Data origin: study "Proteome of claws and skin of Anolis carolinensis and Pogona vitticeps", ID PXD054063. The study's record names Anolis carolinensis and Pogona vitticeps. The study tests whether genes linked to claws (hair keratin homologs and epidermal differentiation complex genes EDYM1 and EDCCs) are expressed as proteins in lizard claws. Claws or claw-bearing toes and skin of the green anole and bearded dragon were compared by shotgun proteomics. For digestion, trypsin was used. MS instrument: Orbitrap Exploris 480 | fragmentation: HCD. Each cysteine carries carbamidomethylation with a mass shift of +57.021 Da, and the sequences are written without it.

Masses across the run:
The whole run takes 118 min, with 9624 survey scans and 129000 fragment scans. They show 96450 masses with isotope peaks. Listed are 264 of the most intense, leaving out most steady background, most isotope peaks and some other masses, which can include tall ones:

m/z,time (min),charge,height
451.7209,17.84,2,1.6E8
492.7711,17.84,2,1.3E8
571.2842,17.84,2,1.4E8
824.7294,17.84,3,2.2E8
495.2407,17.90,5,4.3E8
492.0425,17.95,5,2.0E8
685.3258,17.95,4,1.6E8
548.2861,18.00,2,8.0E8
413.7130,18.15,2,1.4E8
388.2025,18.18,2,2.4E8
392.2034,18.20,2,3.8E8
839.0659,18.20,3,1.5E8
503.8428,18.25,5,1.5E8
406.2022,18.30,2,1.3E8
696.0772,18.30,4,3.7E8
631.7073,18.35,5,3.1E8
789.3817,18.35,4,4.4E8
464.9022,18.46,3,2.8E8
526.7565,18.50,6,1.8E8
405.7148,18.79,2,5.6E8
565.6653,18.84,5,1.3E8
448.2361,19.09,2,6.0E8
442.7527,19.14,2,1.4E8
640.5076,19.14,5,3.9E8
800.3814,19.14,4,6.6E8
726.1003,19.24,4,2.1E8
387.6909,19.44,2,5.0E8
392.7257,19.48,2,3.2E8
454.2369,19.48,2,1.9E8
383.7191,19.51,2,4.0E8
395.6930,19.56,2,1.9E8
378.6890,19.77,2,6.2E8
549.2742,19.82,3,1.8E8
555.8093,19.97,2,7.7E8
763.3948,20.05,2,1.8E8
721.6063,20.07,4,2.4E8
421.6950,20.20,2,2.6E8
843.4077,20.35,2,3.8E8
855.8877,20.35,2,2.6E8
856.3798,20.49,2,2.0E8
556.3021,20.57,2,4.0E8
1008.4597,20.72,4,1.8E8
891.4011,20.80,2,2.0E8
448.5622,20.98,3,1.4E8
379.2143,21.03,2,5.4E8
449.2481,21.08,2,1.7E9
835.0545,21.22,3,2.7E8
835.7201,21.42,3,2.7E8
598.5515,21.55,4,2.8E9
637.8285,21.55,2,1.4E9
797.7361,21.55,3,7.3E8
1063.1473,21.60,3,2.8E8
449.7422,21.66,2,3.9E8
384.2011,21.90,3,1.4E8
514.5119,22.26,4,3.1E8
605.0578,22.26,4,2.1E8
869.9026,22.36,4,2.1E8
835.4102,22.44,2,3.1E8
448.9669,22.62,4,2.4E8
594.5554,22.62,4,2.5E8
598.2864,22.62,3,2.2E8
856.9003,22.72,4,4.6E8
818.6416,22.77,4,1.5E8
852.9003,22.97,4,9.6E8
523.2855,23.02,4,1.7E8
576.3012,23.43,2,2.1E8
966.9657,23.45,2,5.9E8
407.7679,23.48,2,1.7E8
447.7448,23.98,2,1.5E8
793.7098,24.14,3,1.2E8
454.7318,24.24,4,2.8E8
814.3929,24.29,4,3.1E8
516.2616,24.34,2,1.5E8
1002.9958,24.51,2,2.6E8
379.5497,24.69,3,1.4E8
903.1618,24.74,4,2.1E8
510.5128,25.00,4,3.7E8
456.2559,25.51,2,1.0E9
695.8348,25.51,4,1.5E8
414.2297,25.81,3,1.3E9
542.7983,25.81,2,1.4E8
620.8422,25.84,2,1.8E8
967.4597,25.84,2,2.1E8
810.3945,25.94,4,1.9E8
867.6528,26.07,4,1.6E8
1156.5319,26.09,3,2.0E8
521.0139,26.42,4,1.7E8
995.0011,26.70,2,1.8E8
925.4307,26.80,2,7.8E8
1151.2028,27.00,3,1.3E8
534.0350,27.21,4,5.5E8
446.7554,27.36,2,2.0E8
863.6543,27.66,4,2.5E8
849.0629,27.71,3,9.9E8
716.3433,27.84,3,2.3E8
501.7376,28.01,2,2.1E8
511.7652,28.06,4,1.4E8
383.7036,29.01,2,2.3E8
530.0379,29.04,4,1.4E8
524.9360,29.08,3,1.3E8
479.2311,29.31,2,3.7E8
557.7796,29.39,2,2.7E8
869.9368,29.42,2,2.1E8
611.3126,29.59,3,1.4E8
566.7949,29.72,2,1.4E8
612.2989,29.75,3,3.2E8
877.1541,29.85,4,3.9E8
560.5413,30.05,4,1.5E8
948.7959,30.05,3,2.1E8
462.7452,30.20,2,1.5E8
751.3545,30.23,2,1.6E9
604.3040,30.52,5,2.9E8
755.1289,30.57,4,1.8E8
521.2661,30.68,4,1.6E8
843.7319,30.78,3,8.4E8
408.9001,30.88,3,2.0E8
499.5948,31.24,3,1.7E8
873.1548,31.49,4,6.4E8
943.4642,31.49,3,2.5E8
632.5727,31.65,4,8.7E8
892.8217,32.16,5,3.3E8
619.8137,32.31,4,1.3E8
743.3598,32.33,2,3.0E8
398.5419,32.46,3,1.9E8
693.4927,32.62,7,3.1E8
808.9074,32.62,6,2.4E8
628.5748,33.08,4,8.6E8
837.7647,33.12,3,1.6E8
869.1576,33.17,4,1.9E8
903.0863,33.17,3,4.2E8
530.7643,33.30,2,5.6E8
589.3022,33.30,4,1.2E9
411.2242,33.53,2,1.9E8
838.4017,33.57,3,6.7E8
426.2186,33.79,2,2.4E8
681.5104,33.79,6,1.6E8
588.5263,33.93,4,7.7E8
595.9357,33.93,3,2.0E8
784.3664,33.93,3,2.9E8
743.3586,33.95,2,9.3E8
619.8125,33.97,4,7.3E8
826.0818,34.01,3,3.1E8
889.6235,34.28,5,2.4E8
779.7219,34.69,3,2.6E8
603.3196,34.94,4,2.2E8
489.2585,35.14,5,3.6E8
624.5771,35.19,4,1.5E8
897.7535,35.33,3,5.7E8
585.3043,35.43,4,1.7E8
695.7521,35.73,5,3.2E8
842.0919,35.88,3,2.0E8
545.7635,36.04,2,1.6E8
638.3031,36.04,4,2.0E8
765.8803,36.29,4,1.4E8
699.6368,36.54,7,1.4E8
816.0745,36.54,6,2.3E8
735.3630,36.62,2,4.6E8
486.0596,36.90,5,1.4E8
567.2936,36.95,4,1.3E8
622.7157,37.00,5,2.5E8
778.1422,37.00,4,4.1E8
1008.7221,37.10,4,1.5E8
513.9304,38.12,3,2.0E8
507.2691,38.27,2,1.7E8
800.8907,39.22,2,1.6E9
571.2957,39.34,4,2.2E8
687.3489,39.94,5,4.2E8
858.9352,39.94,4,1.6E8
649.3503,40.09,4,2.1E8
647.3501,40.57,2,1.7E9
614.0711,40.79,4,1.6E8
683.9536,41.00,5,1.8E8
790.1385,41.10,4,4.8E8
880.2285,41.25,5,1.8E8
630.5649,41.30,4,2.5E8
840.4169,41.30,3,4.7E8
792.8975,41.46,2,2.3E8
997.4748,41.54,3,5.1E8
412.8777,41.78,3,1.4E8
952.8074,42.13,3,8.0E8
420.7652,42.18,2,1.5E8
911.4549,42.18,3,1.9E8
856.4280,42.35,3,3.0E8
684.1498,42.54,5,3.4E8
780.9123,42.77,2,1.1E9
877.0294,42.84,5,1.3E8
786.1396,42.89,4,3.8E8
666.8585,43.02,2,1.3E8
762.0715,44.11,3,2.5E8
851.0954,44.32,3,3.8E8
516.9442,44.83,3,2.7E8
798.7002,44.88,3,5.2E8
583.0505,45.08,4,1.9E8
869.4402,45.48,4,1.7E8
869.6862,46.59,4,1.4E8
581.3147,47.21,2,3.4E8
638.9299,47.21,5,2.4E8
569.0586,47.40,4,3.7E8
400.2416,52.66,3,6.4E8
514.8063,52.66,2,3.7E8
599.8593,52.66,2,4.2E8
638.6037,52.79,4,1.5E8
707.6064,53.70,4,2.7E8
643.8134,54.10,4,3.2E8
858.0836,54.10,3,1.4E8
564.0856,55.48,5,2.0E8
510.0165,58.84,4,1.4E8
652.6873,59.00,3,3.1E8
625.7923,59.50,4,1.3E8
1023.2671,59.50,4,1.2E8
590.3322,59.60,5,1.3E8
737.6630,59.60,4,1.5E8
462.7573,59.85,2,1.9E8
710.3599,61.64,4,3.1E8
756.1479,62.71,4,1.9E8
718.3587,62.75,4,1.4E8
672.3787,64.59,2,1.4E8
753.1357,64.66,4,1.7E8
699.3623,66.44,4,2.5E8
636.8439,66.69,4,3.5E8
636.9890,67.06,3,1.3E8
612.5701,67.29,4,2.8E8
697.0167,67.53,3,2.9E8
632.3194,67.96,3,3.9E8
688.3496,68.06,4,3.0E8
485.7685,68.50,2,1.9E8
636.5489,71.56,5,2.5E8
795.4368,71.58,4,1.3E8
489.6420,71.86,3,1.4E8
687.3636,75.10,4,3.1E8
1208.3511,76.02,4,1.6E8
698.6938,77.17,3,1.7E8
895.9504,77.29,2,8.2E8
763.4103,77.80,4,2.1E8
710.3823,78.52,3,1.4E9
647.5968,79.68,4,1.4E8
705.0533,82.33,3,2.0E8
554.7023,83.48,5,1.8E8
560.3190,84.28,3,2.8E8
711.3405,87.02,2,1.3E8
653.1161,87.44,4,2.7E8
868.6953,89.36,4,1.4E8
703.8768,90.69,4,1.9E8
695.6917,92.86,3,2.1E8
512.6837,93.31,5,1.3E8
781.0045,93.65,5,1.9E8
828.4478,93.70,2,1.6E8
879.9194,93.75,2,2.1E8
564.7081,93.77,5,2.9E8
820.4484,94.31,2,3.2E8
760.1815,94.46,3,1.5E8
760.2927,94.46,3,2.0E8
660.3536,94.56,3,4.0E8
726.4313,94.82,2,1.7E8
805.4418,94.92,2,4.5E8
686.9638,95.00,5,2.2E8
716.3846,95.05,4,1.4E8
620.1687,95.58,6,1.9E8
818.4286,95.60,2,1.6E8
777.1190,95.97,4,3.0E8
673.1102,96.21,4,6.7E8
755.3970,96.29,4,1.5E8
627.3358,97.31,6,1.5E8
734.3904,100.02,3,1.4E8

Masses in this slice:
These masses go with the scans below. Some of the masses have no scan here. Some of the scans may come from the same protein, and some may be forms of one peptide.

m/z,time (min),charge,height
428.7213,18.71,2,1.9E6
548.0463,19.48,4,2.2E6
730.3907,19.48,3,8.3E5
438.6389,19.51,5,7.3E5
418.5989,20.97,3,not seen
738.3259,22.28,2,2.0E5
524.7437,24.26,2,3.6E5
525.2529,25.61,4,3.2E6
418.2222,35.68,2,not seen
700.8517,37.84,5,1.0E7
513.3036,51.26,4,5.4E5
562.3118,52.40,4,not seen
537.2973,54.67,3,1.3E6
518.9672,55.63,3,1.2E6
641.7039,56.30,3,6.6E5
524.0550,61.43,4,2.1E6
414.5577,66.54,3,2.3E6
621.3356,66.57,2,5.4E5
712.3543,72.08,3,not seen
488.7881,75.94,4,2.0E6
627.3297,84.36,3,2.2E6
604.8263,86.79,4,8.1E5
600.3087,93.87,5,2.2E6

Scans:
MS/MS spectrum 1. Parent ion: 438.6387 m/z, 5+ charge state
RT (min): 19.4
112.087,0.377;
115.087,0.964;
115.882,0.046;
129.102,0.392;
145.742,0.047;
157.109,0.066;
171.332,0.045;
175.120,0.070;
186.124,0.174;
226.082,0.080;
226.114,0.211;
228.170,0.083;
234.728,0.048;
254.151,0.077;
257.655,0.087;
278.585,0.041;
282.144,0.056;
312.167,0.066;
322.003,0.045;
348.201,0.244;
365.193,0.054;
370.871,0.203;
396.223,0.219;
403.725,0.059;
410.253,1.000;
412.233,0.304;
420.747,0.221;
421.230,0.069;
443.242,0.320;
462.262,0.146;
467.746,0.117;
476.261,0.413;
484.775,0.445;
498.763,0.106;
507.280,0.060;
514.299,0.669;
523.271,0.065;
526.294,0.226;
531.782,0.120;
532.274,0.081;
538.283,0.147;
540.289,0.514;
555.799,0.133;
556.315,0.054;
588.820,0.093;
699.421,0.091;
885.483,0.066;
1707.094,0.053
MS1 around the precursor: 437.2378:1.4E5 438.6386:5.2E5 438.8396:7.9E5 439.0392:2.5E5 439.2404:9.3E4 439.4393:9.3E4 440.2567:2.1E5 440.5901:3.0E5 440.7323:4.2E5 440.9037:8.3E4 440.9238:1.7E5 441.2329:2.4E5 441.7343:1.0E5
Candidate peptides:
  IGRRPDQQQPQGEGKPIER - confident, 99%
From: SERPINE1 mRNA-binding protein 1 isoform X1 (SERBP1, A0A6J0TVA7)
Fragment annotation: 112.087 imm. R-NH3, 157.109 y1-H2O, 175.120 y1, 257.655 y4^2+, 348.201 b6^2+, 370.871 y10^3+, 403.725 b7-NH3^2+, 412.233 b7^2+, 443.242 y8^2+, 467.746 b8-NH3^2+, 476.261 b8^2+, 498.763 y9-NH3^2+, 507.280 y9^2+, 514.299 y4, 531.782 b9-NH3^2+, 540.289 b9^2+, 555.799 y10^2+, 588.820 b10^2+, 699.421 y6, 885.483 y8

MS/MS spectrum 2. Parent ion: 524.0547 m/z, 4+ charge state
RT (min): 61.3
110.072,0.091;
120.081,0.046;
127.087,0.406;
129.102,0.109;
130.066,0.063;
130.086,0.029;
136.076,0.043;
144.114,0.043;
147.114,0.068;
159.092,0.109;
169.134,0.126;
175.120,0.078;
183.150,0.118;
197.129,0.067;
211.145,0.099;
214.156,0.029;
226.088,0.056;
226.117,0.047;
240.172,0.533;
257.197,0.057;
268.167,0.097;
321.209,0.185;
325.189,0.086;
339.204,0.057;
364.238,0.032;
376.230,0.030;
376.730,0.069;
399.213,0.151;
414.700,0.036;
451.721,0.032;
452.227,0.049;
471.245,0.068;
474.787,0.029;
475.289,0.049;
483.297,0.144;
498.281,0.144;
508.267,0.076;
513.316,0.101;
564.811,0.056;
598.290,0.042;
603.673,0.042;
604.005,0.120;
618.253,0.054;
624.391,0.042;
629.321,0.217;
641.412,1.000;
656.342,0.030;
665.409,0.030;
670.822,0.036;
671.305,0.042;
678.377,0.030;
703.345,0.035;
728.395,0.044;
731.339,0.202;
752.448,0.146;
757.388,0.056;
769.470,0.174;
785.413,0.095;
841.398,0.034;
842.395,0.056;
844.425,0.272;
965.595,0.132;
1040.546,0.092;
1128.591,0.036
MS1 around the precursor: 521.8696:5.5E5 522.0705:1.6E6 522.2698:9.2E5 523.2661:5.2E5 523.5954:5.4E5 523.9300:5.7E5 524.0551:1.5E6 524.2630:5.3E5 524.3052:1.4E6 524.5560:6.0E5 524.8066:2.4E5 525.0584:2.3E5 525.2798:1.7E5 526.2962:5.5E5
Candidate peptides:
  K(carb)LSTYEHIIPVQPGRLAK - doubtful, 35%
From: Inter-alpha-trypsin inhibitor heavy chain H2 isoform X1 (ITIH2, A0ABM5GLT0), if the peptide is right
Fragment annotation: 110.072 imm. H, 129.102 y1-H2O, 130.086 y1-NH3, 136.076 imm. Y, 144.114 a1, 147.114 y1, 257.197 a2, 268.167 b2-NH3, 321.209 y6^2+, 325.189 int. PVQ, 364.238 int. HII, 376.730 y7-NH3^2+, 451.721 b7^2+, 474.787 y9-NH3^2+, 483.297 y9^2+, 508.267 b8^2+, 564.811 b9^2+, 603.673 y16^3+, 624.391 y6-NH3, 641.412 y6, 752.448 y7-NH3, 769.470 y7, 965.595 y9, 1128.591 b9

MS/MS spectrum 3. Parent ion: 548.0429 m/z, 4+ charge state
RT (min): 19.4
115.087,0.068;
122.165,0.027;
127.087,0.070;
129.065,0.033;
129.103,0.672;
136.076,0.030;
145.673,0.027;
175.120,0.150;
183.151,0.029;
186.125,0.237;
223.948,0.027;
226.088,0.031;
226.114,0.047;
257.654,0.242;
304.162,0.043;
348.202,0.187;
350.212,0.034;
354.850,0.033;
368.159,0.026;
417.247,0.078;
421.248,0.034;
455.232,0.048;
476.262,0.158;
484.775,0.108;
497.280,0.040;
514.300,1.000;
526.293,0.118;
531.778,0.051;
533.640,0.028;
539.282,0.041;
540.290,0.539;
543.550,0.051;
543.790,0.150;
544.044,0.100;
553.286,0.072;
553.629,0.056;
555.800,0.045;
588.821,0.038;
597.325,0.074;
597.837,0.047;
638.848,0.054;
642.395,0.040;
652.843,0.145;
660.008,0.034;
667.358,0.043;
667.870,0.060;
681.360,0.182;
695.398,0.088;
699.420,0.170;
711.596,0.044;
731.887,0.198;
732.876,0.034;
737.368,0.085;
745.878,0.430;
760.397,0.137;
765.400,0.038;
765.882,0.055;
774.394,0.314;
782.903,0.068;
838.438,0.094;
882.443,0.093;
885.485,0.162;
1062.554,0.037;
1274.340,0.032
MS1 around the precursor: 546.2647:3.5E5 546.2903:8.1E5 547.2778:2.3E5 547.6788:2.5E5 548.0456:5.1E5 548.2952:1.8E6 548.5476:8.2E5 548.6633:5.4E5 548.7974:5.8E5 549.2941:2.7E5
Same neutral mass as scan 1, at another charge and at about the same time. Recurring here: that scan's b9^2+, b10^2+, y1, y4, y4^2+, y6, y8 and y10^2+.
Candidate peptides:
  IGRRPDQQQPQGEGKPIER - fairly confident, 90%
From: SERPINE1 mRNA-binding protein 1 isoform X1 (SERBP1, A0A6J0TVA7)
Fragment annotation: 175.120 y1, 186.125 int. GK, 257.654 y4^2+, 304.162 y2, 348.202 b6^2+, 350.212 y6^2+, 417.247 y3, 476.262 b8^2+, 514.300 y4, 531.778 b9-NH3^2+, 540.290 b9^2+, 543.790 parent-NH3^4+, 544.044 parent-NH3^4+ isotope, 555.800 y10^2+, 588.821 b10^2+, 642.395 y5, 652.843 b11^2+, 681.360 b12^2+, 695.398 b6, 699.420 y6, 737.368 b13-NH3^2+, 745.878 b13^2+, 765.882 b14-NH3^2+, 774.394 b14^2+, 838.438 b15^2+, 885.485 y8, 1062.554 b9-NH3

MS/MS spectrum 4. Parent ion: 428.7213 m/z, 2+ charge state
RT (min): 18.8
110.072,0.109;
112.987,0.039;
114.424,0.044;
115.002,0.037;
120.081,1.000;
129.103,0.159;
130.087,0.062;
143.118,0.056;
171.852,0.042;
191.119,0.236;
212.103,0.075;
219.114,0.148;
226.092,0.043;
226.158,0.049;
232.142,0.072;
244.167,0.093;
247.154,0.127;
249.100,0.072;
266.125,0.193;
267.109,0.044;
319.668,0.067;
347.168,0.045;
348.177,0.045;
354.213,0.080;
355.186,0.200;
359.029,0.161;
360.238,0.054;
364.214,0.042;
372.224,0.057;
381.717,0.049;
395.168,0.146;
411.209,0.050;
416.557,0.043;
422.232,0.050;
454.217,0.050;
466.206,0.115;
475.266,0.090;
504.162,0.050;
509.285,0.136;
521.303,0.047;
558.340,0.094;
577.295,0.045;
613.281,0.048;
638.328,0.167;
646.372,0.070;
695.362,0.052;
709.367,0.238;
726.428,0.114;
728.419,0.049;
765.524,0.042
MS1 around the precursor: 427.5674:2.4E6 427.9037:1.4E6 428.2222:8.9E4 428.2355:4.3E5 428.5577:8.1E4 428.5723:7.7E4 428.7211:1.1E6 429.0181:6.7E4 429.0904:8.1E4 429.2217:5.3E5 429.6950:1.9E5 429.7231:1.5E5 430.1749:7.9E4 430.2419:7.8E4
Candidate peptides:
  FAEHQPK - confident, 98%
From: Elongation factor 1-gamma (EEF1G, A0A6J0VAB1)
Fragment annotation: 110.072 imm. H, 120.081 imm. F, 129.103 y1-H2O, 130.087 y1-NH3, 191.119 a2, 219.114 b2, 226.158 y2-H2O, 244.167 y2, 249.100 int. EH-H2O, 266.125 int. HQ, 267.109 int. EH, 319.668 y5^2+, 354.213 y3-H2O, 355.186 y6^2+, 372.224 y3, 395.168 int. EHQ, 466.206 int. AEHQ, 509.285 y4, 613.281 b5, 638.328 y5, 709.367 y6

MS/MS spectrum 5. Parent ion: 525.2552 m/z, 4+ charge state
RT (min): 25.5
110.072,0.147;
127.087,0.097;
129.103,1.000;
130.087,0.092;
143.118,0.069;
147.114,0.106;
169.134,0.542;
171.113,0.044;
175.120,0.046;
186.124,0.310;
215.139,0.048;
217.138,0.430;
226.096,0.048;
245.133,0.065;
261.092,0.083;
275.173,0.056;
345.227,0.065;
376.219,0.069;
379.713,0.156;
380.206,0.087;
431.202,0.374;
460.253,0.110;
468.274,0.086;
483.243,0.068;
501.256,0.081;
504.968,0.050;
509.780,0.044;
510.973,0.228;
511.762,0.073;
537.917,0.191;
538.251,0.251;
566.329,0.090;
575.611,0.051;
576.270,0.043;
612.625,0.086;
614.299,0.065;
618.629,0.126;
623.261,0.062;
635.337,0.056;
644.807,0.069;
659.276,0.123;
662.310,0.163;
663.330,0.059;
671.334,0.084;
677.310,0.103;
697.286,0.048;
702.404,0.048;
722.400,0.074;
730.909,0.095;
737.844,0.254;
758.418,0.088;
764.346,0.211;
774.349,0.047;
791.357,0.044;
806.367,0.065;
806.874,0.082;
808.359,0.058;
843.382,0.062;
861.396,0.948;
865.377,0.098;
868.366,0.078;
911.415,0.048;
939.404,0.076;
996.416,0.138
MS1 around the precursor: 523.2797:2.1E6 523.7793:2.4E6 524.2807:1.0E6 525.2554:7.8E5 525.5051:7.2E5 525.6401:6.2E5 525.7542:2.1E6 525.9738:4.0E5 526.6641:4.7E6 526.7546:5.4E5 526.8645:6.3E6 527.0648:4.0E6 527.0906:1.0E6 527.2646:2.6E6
Candidate peptides:
  LMELHGEGGGAGKPSGDETGAK - fairly confident, 90%
Fragment annotation: 110.072 imm. H, 129.103 y1-H2O, 130.087 y1-NH3, 147.114 y1, 186.124 int. GK, 217.138 a2, 245.133 b2, 261.092 int. ME, 275.173 y3, 376.219 y4, 431.202 y9^2+, 537.917 y18^3+, 538.251 y18^3+ isotope, 575.611 y19^3+, 618.629 y20^3+, 644.807 y15^2+, 662.310 y21^3+, 663.330 b6-H2O, 677.310 y7, 737.844 y17^2+, 764.346 y8, 806.367 y18^2+, 806.874 y18^2+ isotope, 843.382 y9-H2O, 861.396 y9

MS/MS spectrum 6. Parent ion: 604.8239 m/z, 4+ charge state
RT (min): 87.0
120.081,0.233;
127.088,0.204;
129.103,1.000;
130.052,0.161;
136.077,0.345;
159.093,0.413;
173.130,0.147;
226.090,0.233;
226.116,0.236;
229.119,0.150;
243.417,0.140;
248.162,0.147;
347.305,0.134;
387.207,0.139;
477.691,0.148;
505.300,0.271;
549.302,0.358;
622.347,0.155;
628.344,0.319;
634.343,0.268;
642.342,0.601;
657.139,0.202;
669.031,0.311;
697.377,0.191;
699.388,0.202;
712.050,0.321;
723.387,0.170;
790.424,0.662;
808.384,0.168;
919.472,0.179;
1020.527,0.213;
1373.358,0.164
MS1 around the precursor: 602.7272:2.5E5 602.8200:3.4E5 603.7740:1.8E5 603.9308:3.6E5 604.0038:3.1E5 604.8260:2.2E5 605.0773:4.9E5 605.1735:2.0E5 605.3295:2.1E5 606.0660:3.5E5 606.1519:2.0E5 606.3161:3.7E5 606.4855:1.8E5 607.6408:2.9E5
Candidate peptides:
  IGRKDIEIGDWITEGVESGITK - fairly confident, 90%
From: Ig-like domain-containing protein (LOC140702200, A0ABM5EUL5)
Fragment annotation: 129.103 y1-H2O, 159.093 imm. W, 248.162 y2, 387.207 y8-NH3^2+, 505.300 y5, 549.302 b10^2+, 634.343 y6, 642.342 b11^2+, 790.424 y8, 919.472 y9, 1020.527 y10

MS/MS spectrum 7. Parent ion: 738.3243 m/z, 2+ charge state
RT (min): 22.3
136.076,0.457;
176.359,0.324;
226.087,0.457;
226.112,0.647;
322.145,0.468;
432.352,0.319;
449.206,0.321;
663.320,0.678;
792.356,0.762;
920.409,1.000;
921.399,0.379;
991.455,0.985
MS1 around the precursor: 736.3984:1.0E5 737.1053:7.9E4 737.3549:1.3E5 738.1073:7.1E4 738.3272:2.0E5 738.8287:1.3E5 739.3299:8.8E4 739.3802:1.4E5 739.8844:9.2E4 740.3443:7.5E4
Candidate peptides:
  YGTYAQEESGQSR - fairly confident, 90%
From: Ig-like domain-containing protein (LOC140702200, A0ABM5EUL5)
Fragment annotation: 136.076 imm. Y, 322.145 b3, 792.356 y7, 920.409 y8, 991.455 y9

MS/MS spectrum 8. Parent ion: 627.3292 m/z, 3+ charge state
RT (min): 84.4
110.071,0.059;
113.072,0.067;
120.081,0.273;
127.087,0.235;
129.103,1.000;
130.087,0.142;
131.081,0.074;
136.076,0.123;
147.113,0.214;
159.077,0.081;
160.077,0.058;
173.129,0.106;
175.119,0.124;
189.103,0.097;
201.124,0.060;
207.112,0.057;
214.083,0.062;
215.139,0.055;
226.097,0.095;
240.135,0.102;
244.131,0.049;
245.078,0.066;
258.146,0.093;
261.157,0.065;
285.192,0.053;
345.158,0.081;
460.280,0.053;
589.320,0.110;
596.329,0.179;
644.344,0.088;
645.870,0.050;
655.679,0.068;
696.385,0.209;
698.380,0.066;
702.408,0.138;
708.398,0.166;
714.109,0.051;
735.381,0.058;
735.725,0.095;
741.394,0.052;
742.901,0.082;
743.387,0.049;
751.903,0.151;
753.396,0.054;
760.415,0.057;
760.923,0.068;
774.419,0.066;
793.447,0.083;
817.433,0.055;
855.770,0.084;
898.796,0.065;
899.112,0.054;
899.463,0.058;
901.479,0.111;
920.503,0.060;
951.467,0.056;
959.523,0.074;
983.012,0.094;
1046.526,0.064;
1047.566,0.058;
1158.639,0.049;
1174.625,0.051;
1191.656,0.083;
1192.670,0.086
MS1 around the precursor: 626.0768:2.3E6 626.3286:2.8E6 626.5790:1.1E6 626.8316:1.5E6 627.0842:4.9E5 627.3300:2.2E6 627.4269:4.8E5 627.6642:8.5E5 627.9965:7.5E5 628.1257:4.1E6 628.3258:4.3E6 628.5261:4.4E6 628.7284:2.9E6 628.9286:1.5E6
Candidate peptides: unassigned

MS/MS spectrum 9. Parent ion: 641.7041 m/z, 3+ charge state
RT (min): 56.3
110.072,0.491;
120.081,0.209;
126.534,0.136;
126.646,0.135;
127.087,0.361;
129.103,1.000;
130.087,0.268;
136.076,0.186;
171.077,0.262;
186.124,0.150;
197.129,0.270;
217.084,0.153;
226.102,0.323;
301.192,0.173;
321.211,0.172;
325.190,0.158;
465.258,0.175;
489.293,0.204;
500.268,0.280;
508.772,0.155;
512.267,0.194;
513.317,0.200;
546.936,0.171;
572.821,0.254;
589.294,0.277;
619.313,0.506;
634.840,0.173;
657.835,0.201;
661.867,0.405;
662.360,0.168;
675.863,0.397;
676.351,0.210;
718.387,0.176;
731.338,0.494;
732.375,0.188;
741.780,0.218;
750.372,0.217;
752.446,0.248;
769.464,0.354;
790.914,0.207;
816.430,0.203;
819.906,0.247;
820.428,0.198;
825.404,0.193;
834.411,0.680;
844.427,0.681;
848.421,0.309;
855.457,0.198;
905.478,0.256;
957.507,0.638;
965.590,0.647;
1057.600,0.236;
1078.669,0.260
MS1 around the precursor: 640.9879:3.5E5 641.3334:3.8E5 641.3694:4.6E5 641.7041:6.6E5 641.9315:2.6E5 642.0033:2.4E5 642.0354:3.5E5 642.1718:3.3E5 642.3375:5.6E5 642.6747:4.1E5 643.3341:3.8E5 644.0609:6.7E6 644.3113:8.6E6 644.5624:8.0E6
Candidate peptides:
  LSTYEHIIPVQPGRLAK isolated at M+1 - fairly confident, 90%
From: Inter-alpha-trypsin inhibitor heavy chain H2 isoform X1 (ITIH2, A0ABM5GLT0)
Fragment annotation: 110.072 imm. H, 129.103 y1-H2O, 130.087 y1-NH3, 136.076 imm. Y, 321.211 y6^2+, 325.190 int. PVQ, 718.387 b13^2+, 731.338 b6, 752.446 y7-NH3, 769.464 y7, 816.430 a7, 844.427 b7, 957.507 b8, 965.590 y9, 1078.669 y10

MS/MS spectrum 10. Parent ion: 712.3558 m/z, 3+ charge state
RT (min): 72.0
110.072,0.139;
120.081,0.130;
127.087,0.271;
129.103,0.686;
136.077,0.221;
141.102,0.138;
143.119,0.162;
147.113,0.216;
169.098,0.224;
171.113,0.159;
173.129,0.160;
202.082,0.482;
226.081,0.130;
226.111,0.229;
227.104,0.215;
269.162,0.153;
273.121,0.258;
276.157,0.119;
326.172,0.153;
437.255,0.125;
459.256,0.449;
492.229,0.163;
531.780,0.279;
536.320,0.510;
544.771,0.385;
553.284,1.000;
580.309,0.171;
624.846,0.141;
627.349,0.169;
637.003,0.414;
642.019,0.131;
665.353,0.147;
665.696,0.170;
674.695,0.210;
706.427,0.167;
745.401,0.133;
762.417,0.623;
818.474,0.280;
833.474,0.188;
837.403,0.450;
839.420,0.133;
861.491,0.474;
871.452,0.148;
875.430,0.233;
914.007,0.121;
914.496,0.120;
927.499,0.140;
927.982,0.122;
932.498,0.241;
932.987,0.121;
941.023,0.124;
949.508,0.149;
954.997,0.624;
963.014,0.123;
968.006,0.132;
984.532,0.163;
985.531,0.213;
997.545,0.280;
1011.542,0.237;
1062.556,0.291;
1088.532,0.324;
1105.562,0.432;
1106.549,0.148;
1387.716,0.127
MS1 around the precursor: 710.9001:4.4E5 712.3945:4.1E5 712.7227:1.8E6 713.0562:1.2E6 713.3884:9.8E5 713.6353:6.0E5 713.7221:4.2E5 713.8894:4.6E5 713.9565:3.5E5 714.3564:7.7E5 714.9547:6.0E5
Candidate peptides:
  SNALDMENFKAELNVPGGTK - fairly confident, 90%
From: Inter-alpha-trypsin inhibitor heavy chain H2 isoform X1 (ITIH2, A0ABM5GLT0)
Fragment annotation: 120.081 imm. F, 129.103 y1-H2O, 147.113 y1, 202.082 b2, 273.121 b3, 459.256 y5, 875.430 y16^2+, 914.496 y9, 985.531 y10

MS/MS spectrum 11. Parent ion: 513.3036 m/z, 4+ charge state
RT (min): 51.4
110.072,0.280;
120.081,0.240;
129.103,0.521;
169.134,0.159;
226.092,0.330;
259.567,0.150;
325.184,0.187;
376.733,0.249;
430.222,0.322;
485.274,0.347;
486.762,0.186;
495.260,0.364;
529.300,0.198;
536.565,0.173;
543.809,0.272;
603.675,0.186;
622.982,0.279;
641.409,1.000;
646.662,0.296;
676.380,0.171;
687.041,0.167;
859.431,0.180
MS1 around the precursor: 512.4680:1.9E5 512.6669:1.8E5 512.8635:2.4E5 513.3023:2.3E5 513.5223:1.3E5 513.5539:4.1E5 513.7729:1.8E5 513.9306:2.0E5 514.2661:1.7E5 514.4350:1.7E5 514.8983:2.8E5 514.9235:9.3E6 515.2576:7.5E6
Candidate peptides:
  KLSTYEHIIPVQPGRLAK - tentative, 60%
From: Inter-alpha-trypsin inhibitor heavy chain H2 isoform X1 (ITIH2, A0ABM5GLT0), if the peptide is right
Fragment annotation: 110.072 imm. H, 129.103 y1-H2O, 430.222 b7^2+, 486.762 b8^2+, 603.675 y16^3+, 641.409 y6, 859.431 b7

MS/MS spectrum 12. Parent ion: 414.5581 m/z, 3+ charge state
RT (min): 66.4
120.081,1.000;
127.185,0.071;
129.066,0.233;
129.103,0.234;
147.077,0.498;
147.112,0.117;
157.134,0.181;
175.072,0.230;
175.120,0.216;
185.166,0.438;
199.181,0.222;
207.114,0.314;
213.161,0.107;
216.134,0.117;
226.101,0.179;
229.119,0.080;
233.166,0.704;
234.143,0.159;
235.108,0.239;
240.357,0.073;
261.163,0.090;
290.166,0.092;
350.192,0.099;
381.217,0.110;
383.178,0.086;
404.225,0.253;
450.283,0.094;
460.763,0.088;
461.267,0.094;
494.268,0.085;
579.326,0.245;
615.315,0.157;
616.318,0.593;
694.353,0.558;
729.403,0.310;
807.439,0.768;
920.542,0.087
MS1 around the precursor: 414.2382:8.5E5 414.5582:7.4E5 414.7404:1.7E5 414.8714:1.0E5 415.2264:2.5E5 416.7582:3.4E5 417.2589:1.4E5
Candidate peptides:
  SSFILDEFKR - confident, 99%
From: Elongation factor 1-gamma (EEF1G, A0A6J0VAB1)
Fragment annotation: 120.081 imm. F, 147.077 a2, 175.072 b2, 175.120 y1, 207.114 int. SF-CO, 229.119 int. LD, 233.166 int. FI-CO, 235.108 int. SF, 261.163 int. FI, 290.166 y4^2+, 404.225 y6^2+, 450.283 y3, 460.763 y7^2+, 461.267 y7^2+ isotope, 579.326 y4, 694.353 y5, 807.439 y6

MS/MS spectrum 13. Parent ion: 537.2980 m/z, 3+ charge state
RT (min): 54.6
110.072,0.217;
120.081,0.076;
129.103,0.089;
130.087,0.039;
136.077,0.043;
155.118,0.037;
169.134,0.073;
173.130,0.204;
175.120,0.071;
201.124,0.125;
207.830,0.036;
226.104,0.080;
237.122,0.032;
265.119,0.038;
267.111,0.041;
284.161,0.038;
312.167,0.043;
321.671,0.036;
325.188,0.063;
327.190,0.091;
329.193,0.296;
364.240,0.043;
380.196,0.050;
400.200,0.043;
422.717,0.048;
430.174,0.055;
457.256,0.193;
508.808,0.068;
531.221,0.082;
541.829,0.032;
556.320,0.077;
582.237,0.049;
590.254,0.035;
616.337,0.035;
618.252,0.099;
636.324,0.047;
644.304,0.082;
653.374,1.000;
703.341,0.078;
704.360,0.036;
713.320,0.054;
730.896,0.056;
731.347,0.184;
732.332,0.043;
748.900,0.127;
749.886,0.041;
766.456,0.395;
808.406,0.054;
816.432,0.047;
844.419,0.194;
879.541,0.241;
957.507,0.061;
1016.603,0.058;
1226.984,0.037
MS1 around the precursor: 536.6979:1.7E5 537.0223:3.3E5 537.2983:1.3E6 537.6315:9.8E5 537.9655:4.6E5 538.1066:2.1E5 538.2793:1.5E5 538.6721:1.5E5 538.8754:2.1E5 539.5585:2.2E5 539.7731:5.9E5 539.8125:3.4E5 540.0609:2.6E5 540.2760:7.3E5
Candidate peptides:
  LSTYEHIIPVQPGR - confident, 99%
From: Inter-alpha-trypsin inhibitor heavy chain H2 isoform X1 (ITIH2, A0ABM5GLT0)
Fragment annotation: 110.072 imm. H, 136.077 imm. Y, 173.130 a2, 175.120 y1, 201.124 b2, 237.122 int. TY-CO, 265.119 int. TY, 267.111 int. EH, 284.161 b3-H2O, 312.167 y3-NH3, 325.188 int. PVQ, 327.190 y6^2+, 329.193 y3, 380.196 int. EHI, 422.717 b7^2+, 430.174 int. YEH, 457.256 y4, 508.808 y9^2+, 531.221 int. TYEH, 556.320 y5, 653.374 y6, 703.341 a6, 713.320 b6-H2O, 731.347 b6, 748.900 y13^2+, 766.456 y7, 816.432 a7, 844.419 b7, 879.541 y8, 957.507 b8, 1016.603 y9

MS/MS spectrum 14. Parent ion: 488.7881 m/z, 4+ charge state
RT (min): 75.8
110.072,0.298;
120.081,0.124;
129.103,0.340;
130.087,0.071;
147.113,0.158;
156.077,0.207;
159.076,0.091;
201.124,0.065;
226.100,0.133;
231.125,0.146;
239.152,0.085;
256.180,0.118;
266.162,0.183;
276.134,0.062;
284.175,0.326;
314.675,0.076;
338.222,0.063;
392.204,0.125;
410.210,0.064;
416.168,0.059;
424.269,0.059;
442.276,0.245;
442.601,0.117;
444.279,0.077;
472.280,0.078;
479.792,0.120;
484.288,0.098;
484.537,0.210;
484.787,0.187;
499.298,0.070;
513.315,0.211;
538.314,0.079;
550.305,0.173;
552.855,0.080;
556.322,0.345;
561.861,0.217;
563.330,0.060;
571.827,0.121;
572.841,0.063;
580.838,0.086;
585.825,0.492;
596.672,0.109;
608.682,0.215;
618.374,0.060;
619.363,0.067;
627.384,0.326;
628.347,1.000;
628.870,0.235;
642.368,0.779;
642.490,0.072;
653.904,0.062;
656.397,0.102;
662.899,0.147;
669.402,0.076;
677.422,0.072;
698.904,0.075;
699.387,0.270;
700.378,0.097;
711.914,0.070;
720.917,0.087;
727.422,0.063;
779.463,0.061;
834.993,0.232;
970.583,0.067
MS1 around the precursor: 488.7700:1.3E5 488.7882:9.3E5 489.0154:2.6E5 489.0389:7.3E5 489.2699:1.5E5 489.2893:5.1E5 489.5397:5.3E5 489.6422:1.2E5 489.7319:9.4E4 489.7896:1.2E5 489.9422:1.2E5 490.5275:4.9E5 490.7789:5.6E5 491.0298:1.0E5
Candidate peptides:
  KKPASICQSIGLLPGNLR - tentative, 50%
From: Probable E3 ubiquitin-protein ligase HERC3 isoform X4 (HERC3, A0ABM5GK88), if the peptide is right
Fragment annotation: 129.103 b2^2+, 484.288 parent-H2O^4+, 484.537 parent-NH3^4+, 484.787 parent-NH3^4+ isotope, 556.322 y5, 585.825 b11^2+, 608.682 y17^3+, 642.368 b12^2+, 669.402 y6, 698.904 b13^2+, 711.914 y13-H2O^2+, 720.917 y13^2+

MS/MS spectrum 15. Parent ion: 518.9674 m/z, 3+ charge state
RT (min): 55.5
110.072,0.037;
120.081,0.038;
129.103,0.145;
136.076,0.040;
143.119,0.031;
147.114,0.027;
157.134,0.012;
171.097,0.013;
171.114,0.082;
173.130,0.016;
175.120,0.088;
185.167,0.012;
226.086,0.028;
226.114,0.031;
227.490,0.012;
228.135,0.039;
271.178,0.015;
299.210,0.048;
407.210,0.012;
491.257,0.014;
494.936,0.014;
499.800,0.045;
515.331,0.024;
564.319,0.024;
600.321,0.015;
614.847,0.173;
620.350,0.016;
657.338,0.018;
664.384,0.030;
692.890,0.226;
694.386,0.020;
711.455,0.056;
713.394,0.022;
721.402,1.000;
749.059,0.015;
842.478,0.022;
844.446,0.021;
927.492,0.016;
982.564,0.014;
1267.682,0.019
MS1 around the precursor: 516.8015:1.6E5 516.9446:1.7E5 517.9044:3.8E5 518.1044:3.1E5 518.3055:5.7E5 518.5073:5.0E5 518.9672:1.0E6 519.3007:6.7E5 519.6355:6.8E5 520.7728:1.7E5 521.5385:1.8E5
Candidate peptides:
  IGGVTERMPVQVIR - confident, 99%
From: Fumarate hydratase, mitochondrial (FH, A0A6J0VAM0)
Fragment annotation: 143.119 a2, 171.114 b2, 175.120 y1, 228.135 b3, 271.178 y2-NH3, 499.800 y8^2+, 515.331 y4, 564.319 y9^2+, 614.847 y10^2+, 664.384 y11^2+, 692.890 y12^2+, 711.455 y6, 713.394 b7, 721.402 y13^2+, 844.446 b8, 1267.682 b12

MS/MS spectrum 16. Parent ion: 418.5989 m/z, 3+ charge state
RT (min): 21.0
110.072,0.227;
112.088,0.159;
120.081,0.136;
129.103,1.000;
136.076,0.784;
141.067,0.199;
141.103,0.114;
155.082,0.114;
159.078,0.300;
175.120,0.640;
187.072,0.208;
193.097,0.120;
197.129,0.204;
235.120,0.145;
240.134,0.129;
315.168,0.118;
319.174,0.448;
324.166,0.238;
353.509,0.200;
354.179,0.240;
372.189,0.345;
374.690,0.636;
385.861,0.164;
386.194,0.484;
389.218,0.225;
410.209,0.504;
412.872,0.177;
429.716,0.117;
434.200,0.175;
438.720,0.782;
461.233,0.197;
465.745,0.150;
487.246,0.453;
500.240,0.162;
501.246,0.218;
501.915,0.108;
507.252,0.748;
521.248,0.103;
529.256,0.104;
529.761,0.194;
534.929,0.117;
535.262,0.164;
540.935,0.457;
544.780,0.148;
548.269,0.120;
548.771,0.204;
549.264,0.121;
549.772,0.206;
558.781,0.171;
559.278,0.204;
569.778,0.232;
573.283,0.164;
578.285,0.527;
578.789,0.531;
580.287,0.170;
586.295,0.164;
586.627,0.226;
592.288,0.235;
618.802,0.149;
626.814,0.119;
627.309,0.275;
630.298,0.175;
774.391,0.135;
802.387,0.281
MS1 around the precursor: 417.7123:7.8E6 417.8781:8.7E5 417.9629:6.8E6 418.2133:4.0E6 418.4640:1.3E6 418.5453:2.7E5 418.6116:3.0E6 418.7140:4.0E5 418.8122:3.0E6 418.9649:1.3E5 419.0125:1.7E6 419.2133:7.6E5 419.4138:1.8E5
Candidate peptides: unidentified

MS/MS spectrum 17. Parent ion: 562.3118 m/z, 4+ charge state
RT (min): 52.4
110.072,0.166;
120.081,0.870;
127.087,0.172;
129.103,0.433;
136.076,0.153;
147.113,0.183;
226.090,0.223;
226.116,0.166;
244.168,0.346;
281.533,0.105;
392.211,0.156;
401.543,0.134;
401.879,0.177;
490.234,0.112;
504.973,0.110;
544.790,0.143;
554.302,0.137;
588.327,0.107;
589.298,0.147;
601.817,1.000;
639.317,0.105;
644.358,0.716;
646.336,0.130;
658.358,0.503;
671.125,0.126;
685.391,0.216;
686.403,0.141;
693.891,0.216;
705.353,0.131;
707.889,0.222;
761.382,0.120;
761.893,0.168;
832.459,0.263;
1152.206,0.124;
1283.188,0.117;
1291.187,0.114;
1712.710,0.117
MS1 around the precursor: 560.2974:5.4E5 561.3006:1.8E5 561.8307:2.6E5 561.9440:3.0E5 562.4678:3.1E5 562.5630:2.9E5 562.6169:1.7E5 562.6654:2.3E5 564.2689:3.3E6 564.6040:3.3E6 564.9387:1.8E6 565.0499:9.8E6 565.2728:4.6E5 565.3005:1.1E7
Candidate peptides:
  VENRARHPQNLVFDVQVPK - fairly confident, 90%
From: Inter-alpha-trypsin inhibitor heavy chain H2 isoform X1 (ITIH2, A0ABM5GLT0)
Fragment annotation: 110.072 imm. H, 120.081 imm. F, 129.103 y1-H2O, 147.113 y1, 244.168 y2, 401.543 b10^3+, 401.879 b10^3+ isotope, 490.234 int. FDVQ, 544.790 b9^2+, 601.817 b10^2+, 658.358 b11^2+, 685.391 y6, 707.889 b12^2+, 832.459 y7

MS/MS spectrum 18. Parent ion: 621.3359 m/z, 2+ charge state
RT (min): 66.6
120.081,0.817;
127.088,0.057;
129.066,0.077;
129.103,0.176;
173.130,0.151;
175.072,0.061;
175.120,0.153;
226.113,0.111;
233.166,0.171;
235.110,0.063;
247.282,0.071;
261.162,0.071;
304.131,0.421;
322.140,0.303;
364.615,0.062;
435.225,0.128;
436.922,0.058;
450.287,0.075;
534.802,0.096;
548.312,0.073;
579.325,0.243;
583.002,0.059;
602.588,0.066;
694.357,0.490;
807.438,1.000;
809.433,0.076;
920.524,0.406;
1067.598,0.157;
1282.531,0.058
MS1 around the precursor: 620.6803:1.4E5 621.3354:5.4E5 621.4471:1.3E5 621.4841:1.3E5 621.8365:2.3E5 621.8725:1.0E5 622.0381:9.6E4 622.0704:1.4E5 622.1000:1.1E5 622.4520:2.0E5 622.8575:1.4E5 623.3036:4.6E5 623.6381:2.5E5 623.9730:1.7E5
The same neutral mass as scan 12, in a different charge state and at about the same time. Shared peaks include scan 12's b2, y1, y3, y4, y5 and y6.
Candidate peptides:
  SSFILDEFKR - confident, 99%
From: Elongation factor 1-gamma (EEF1G, A0A6J0VAB1)
Fragment annotation: 120.081 imm. F, 175.072 b2, 175.120 y1, 233.166 int. FI-CO, 235.110 int. SF, 261.162 int. FI, 304.131 b3-H2O, 322.140 b3, 435.225 b4, 450.287 y3, 548.312 b5, 579.325 y4, 694.357 y5, 807.438 y6, 920.524 y7, 1067.598 y8

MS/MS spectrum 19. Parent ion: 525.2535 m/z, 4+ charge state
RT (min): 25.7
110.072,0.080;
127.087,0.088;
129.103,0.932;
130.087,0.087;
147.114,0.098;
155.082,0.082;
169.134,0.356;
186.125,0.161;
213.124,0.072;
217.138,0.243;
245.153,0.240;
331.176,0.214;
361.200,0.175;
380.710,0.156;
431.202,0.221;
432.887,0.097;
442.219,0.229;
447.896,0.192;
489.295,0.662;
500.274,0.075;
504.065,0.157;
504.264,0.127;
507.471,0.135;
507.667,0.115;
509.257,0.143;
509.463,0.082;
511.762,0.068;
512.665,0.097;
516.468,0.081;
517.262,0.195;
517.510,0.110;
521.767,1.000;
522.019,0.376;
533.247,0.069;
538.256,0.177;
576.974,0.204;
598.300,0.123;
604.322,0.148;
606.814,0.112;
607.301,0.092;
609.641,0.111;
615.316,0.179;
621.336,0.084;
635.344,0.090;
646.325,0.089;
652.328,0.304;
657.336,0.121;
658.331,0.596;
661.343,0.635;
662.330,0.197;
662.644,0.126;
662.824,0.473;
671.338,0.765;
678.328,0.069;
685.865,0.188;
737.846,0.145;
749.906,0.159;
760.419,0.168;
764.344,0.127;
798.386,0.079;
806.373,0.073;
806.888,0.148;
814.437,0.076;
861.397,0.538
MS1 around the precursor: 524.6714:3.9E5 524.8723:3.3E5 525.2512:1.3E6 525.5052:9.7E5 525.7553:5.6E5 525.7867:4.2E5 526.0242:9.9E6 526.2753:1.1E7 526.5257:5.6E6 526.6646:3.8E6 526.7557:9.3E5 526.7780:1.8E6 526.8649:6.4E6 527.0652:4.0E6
Candidate peptides:
  LMELHGEGGGAGKPSSDEAGAK - tentative, 60%
From: Small ribosomal subunit protein eS1 (RPS3A, G1KBE1, Anolis carolinensis), if the peptide is right
Fragment annotation: 110.072 imm. H, 129.103 y1-H2O, 130.087 y1-NH3, 147.114 y1, 217.138 a2, 431.202 y9^2+, 607.301 y14-H2O^2+, 737.846 y17^2+, 764.344 y8, 806.373 y18^2+, 861.397 y9

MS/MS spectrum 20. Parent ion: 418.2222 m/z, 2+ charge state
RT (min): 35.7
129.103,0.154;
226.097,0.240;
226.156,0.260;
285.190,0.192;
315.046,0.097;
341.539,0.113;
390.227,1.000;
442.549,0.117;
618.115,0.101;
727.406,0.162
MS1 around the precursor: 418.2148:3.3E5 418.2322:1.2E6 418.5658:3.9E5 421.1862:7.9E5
Candidate peptides: no reliable match

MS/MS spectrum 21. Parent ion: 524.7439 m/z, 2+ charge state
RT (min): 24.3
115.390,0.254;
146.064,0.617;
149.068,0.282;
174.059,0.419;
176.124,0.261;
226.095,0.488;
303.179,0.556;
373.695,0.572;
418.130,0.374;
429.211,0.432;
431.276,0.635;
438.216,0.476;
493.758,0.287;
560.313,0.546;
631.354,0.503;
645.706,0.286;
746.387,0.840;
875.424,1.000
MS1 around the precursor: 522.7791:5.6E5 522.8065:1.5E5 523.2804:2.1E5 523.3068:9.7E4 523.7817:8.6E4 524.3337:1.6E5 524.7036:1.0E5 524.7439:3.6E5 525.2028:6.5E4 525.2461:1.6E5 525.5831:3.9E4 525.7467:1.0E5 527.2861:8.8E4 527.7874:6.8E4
Candidate peptides:
  (ac)-MEDAEKGAR - confident, 99%
From: Stomatin (LOC110082937, A0A6J0U7B5)
Fragment annotation: 146.064 a1, 174.059 b1, 303.179 y3, 373.695 y7^2+, 418.130 b3, 429.211 y8-H2O^2+, 431.276 y4, 438.216 y8^2+, 560.313 y5, 631.354 y6, 746.387 y7, 875.424 y8

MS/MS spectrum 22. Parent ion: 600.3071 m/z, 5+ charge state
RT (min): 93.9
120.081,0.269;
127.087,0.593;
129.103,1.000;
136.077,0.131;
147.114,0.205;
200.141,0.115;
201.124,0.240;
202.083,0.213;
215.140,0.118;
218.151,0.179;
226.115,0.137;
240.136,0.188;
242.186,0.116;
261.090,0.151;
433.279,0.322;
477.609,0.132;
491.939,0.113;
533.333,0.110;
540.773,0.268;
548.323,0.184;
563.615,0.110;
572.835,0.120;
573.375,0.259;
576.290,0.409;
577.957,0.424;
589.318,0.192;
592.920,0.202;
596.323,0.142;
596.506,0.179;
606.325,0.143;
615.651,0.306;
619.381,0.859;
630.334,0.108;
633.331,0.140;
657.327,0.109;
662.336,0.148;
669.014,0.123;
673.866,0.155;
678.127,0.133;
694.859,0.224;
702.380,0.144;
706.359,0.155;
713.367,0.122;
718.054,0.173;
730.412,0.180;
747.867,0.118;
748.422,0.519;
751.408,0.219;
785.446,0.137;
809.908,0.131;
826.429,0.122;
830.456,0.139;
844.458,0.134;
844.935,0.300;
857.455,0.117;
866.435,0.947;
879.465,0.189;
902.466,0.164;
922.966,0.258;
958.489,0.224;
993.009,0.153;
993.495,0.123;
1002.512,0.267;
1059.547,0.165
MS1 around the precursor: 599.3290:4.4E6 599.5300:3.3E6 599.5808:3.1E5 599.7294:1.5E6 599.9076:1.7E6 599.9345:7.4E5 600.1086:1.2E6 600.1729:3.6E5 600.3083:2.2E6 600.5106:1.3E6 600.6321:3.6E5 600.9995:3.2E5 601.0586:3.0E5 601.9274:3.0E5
Candidate peptides: unassigned

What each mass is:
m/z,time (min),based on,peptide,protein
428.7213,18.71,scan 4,FAEHQPK,EEF1G
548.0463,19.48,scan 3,IGRRPDQQQPQGEGKPIER,SERBP1
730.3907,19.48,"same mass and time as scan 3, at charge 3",IGRRPDQQQPQGEGKPIER,SERBP1
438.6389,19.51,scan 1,IGRRPDQQQPQGEGKPIER,SERBP1
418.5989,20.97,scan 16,no label,-
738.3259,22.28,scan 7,YGTYAQEESGQSR,Ig-like domain-containing protein (A0ABM5EUL5)
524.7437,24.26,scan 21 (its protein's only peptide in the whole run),(ac)-MEDAEKGAR,Stomatin (A0A6J0U7B5) (rests on one peptide)
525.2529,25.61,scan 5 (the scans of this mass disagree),LMELHGEGGGAGKPSGDETGAK,-
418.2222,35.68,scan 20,no label,-
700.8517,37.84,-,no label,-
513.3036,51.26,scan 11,KLSTYEHIIPVQPGRLAK (uncertain),"ITIH2, if the peptide is right"
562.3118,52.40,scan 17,VENRARHPQNLVFDVQVPK,ITIH2
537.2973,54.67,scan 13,LSTYEHIIPVQPGR,ITIH2
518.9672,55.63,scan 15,IGGVTERMPVQVIR,"Fumarate hydratase, mitochondrial (A0A6J0VAM0)"
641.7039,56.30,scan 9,LSTYEHIIPVQPGRLAK isolated at M+1,ITIH2
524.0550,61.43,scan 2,K(carb)LSTYEHIIPVQPGRLAK (only a guess),"ITIH2, if the peptide is right"
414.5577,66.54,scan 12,SSFILDEFKR,EEF1G
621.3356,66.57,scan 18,SSFILDEFKR,EEF1G
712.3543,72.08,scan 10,SNALDMENFKAELNVPGGTK,ITIH2
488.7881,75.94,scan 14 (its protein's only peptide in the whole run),KKPASICQSIGLLPGNLR (uncertain),"HERC3, if the peptide is right (rests on one peptide)"
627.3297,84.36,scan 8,no label,-
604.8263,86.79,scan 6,IGRKDIEIGDWITEGVESGITK,Ig-like domain-containing protein (A0ABM5EUL5)
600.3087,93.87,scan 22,no label,-

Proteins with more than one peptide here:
- Scans 4, 12 and 18: 2 peptides of Elongation factor 1-gamma (EEF1G, A0A6J0VAB1). These scans cover residues 222-228 and 281-290 of its 432 residues.
- Scans 6 and 7: 2 peptides of Ig-like domain-containing protein (LOC140702200, A0ABM5EUL5). These scans cover residues 339-351 and 1460-1481 of its 2700 residues.
- Scans 9, 10, 13 and 17: 4 peptides of Inter-alpha-trypsin inhibitor heavy chain H2 isoform X1 (ITIH2, A0ABM5GLT0). These scans cover residues 95-113, 158-177 and 192-208 of its 1015 residues. Scans 2 and 11 may belong here too.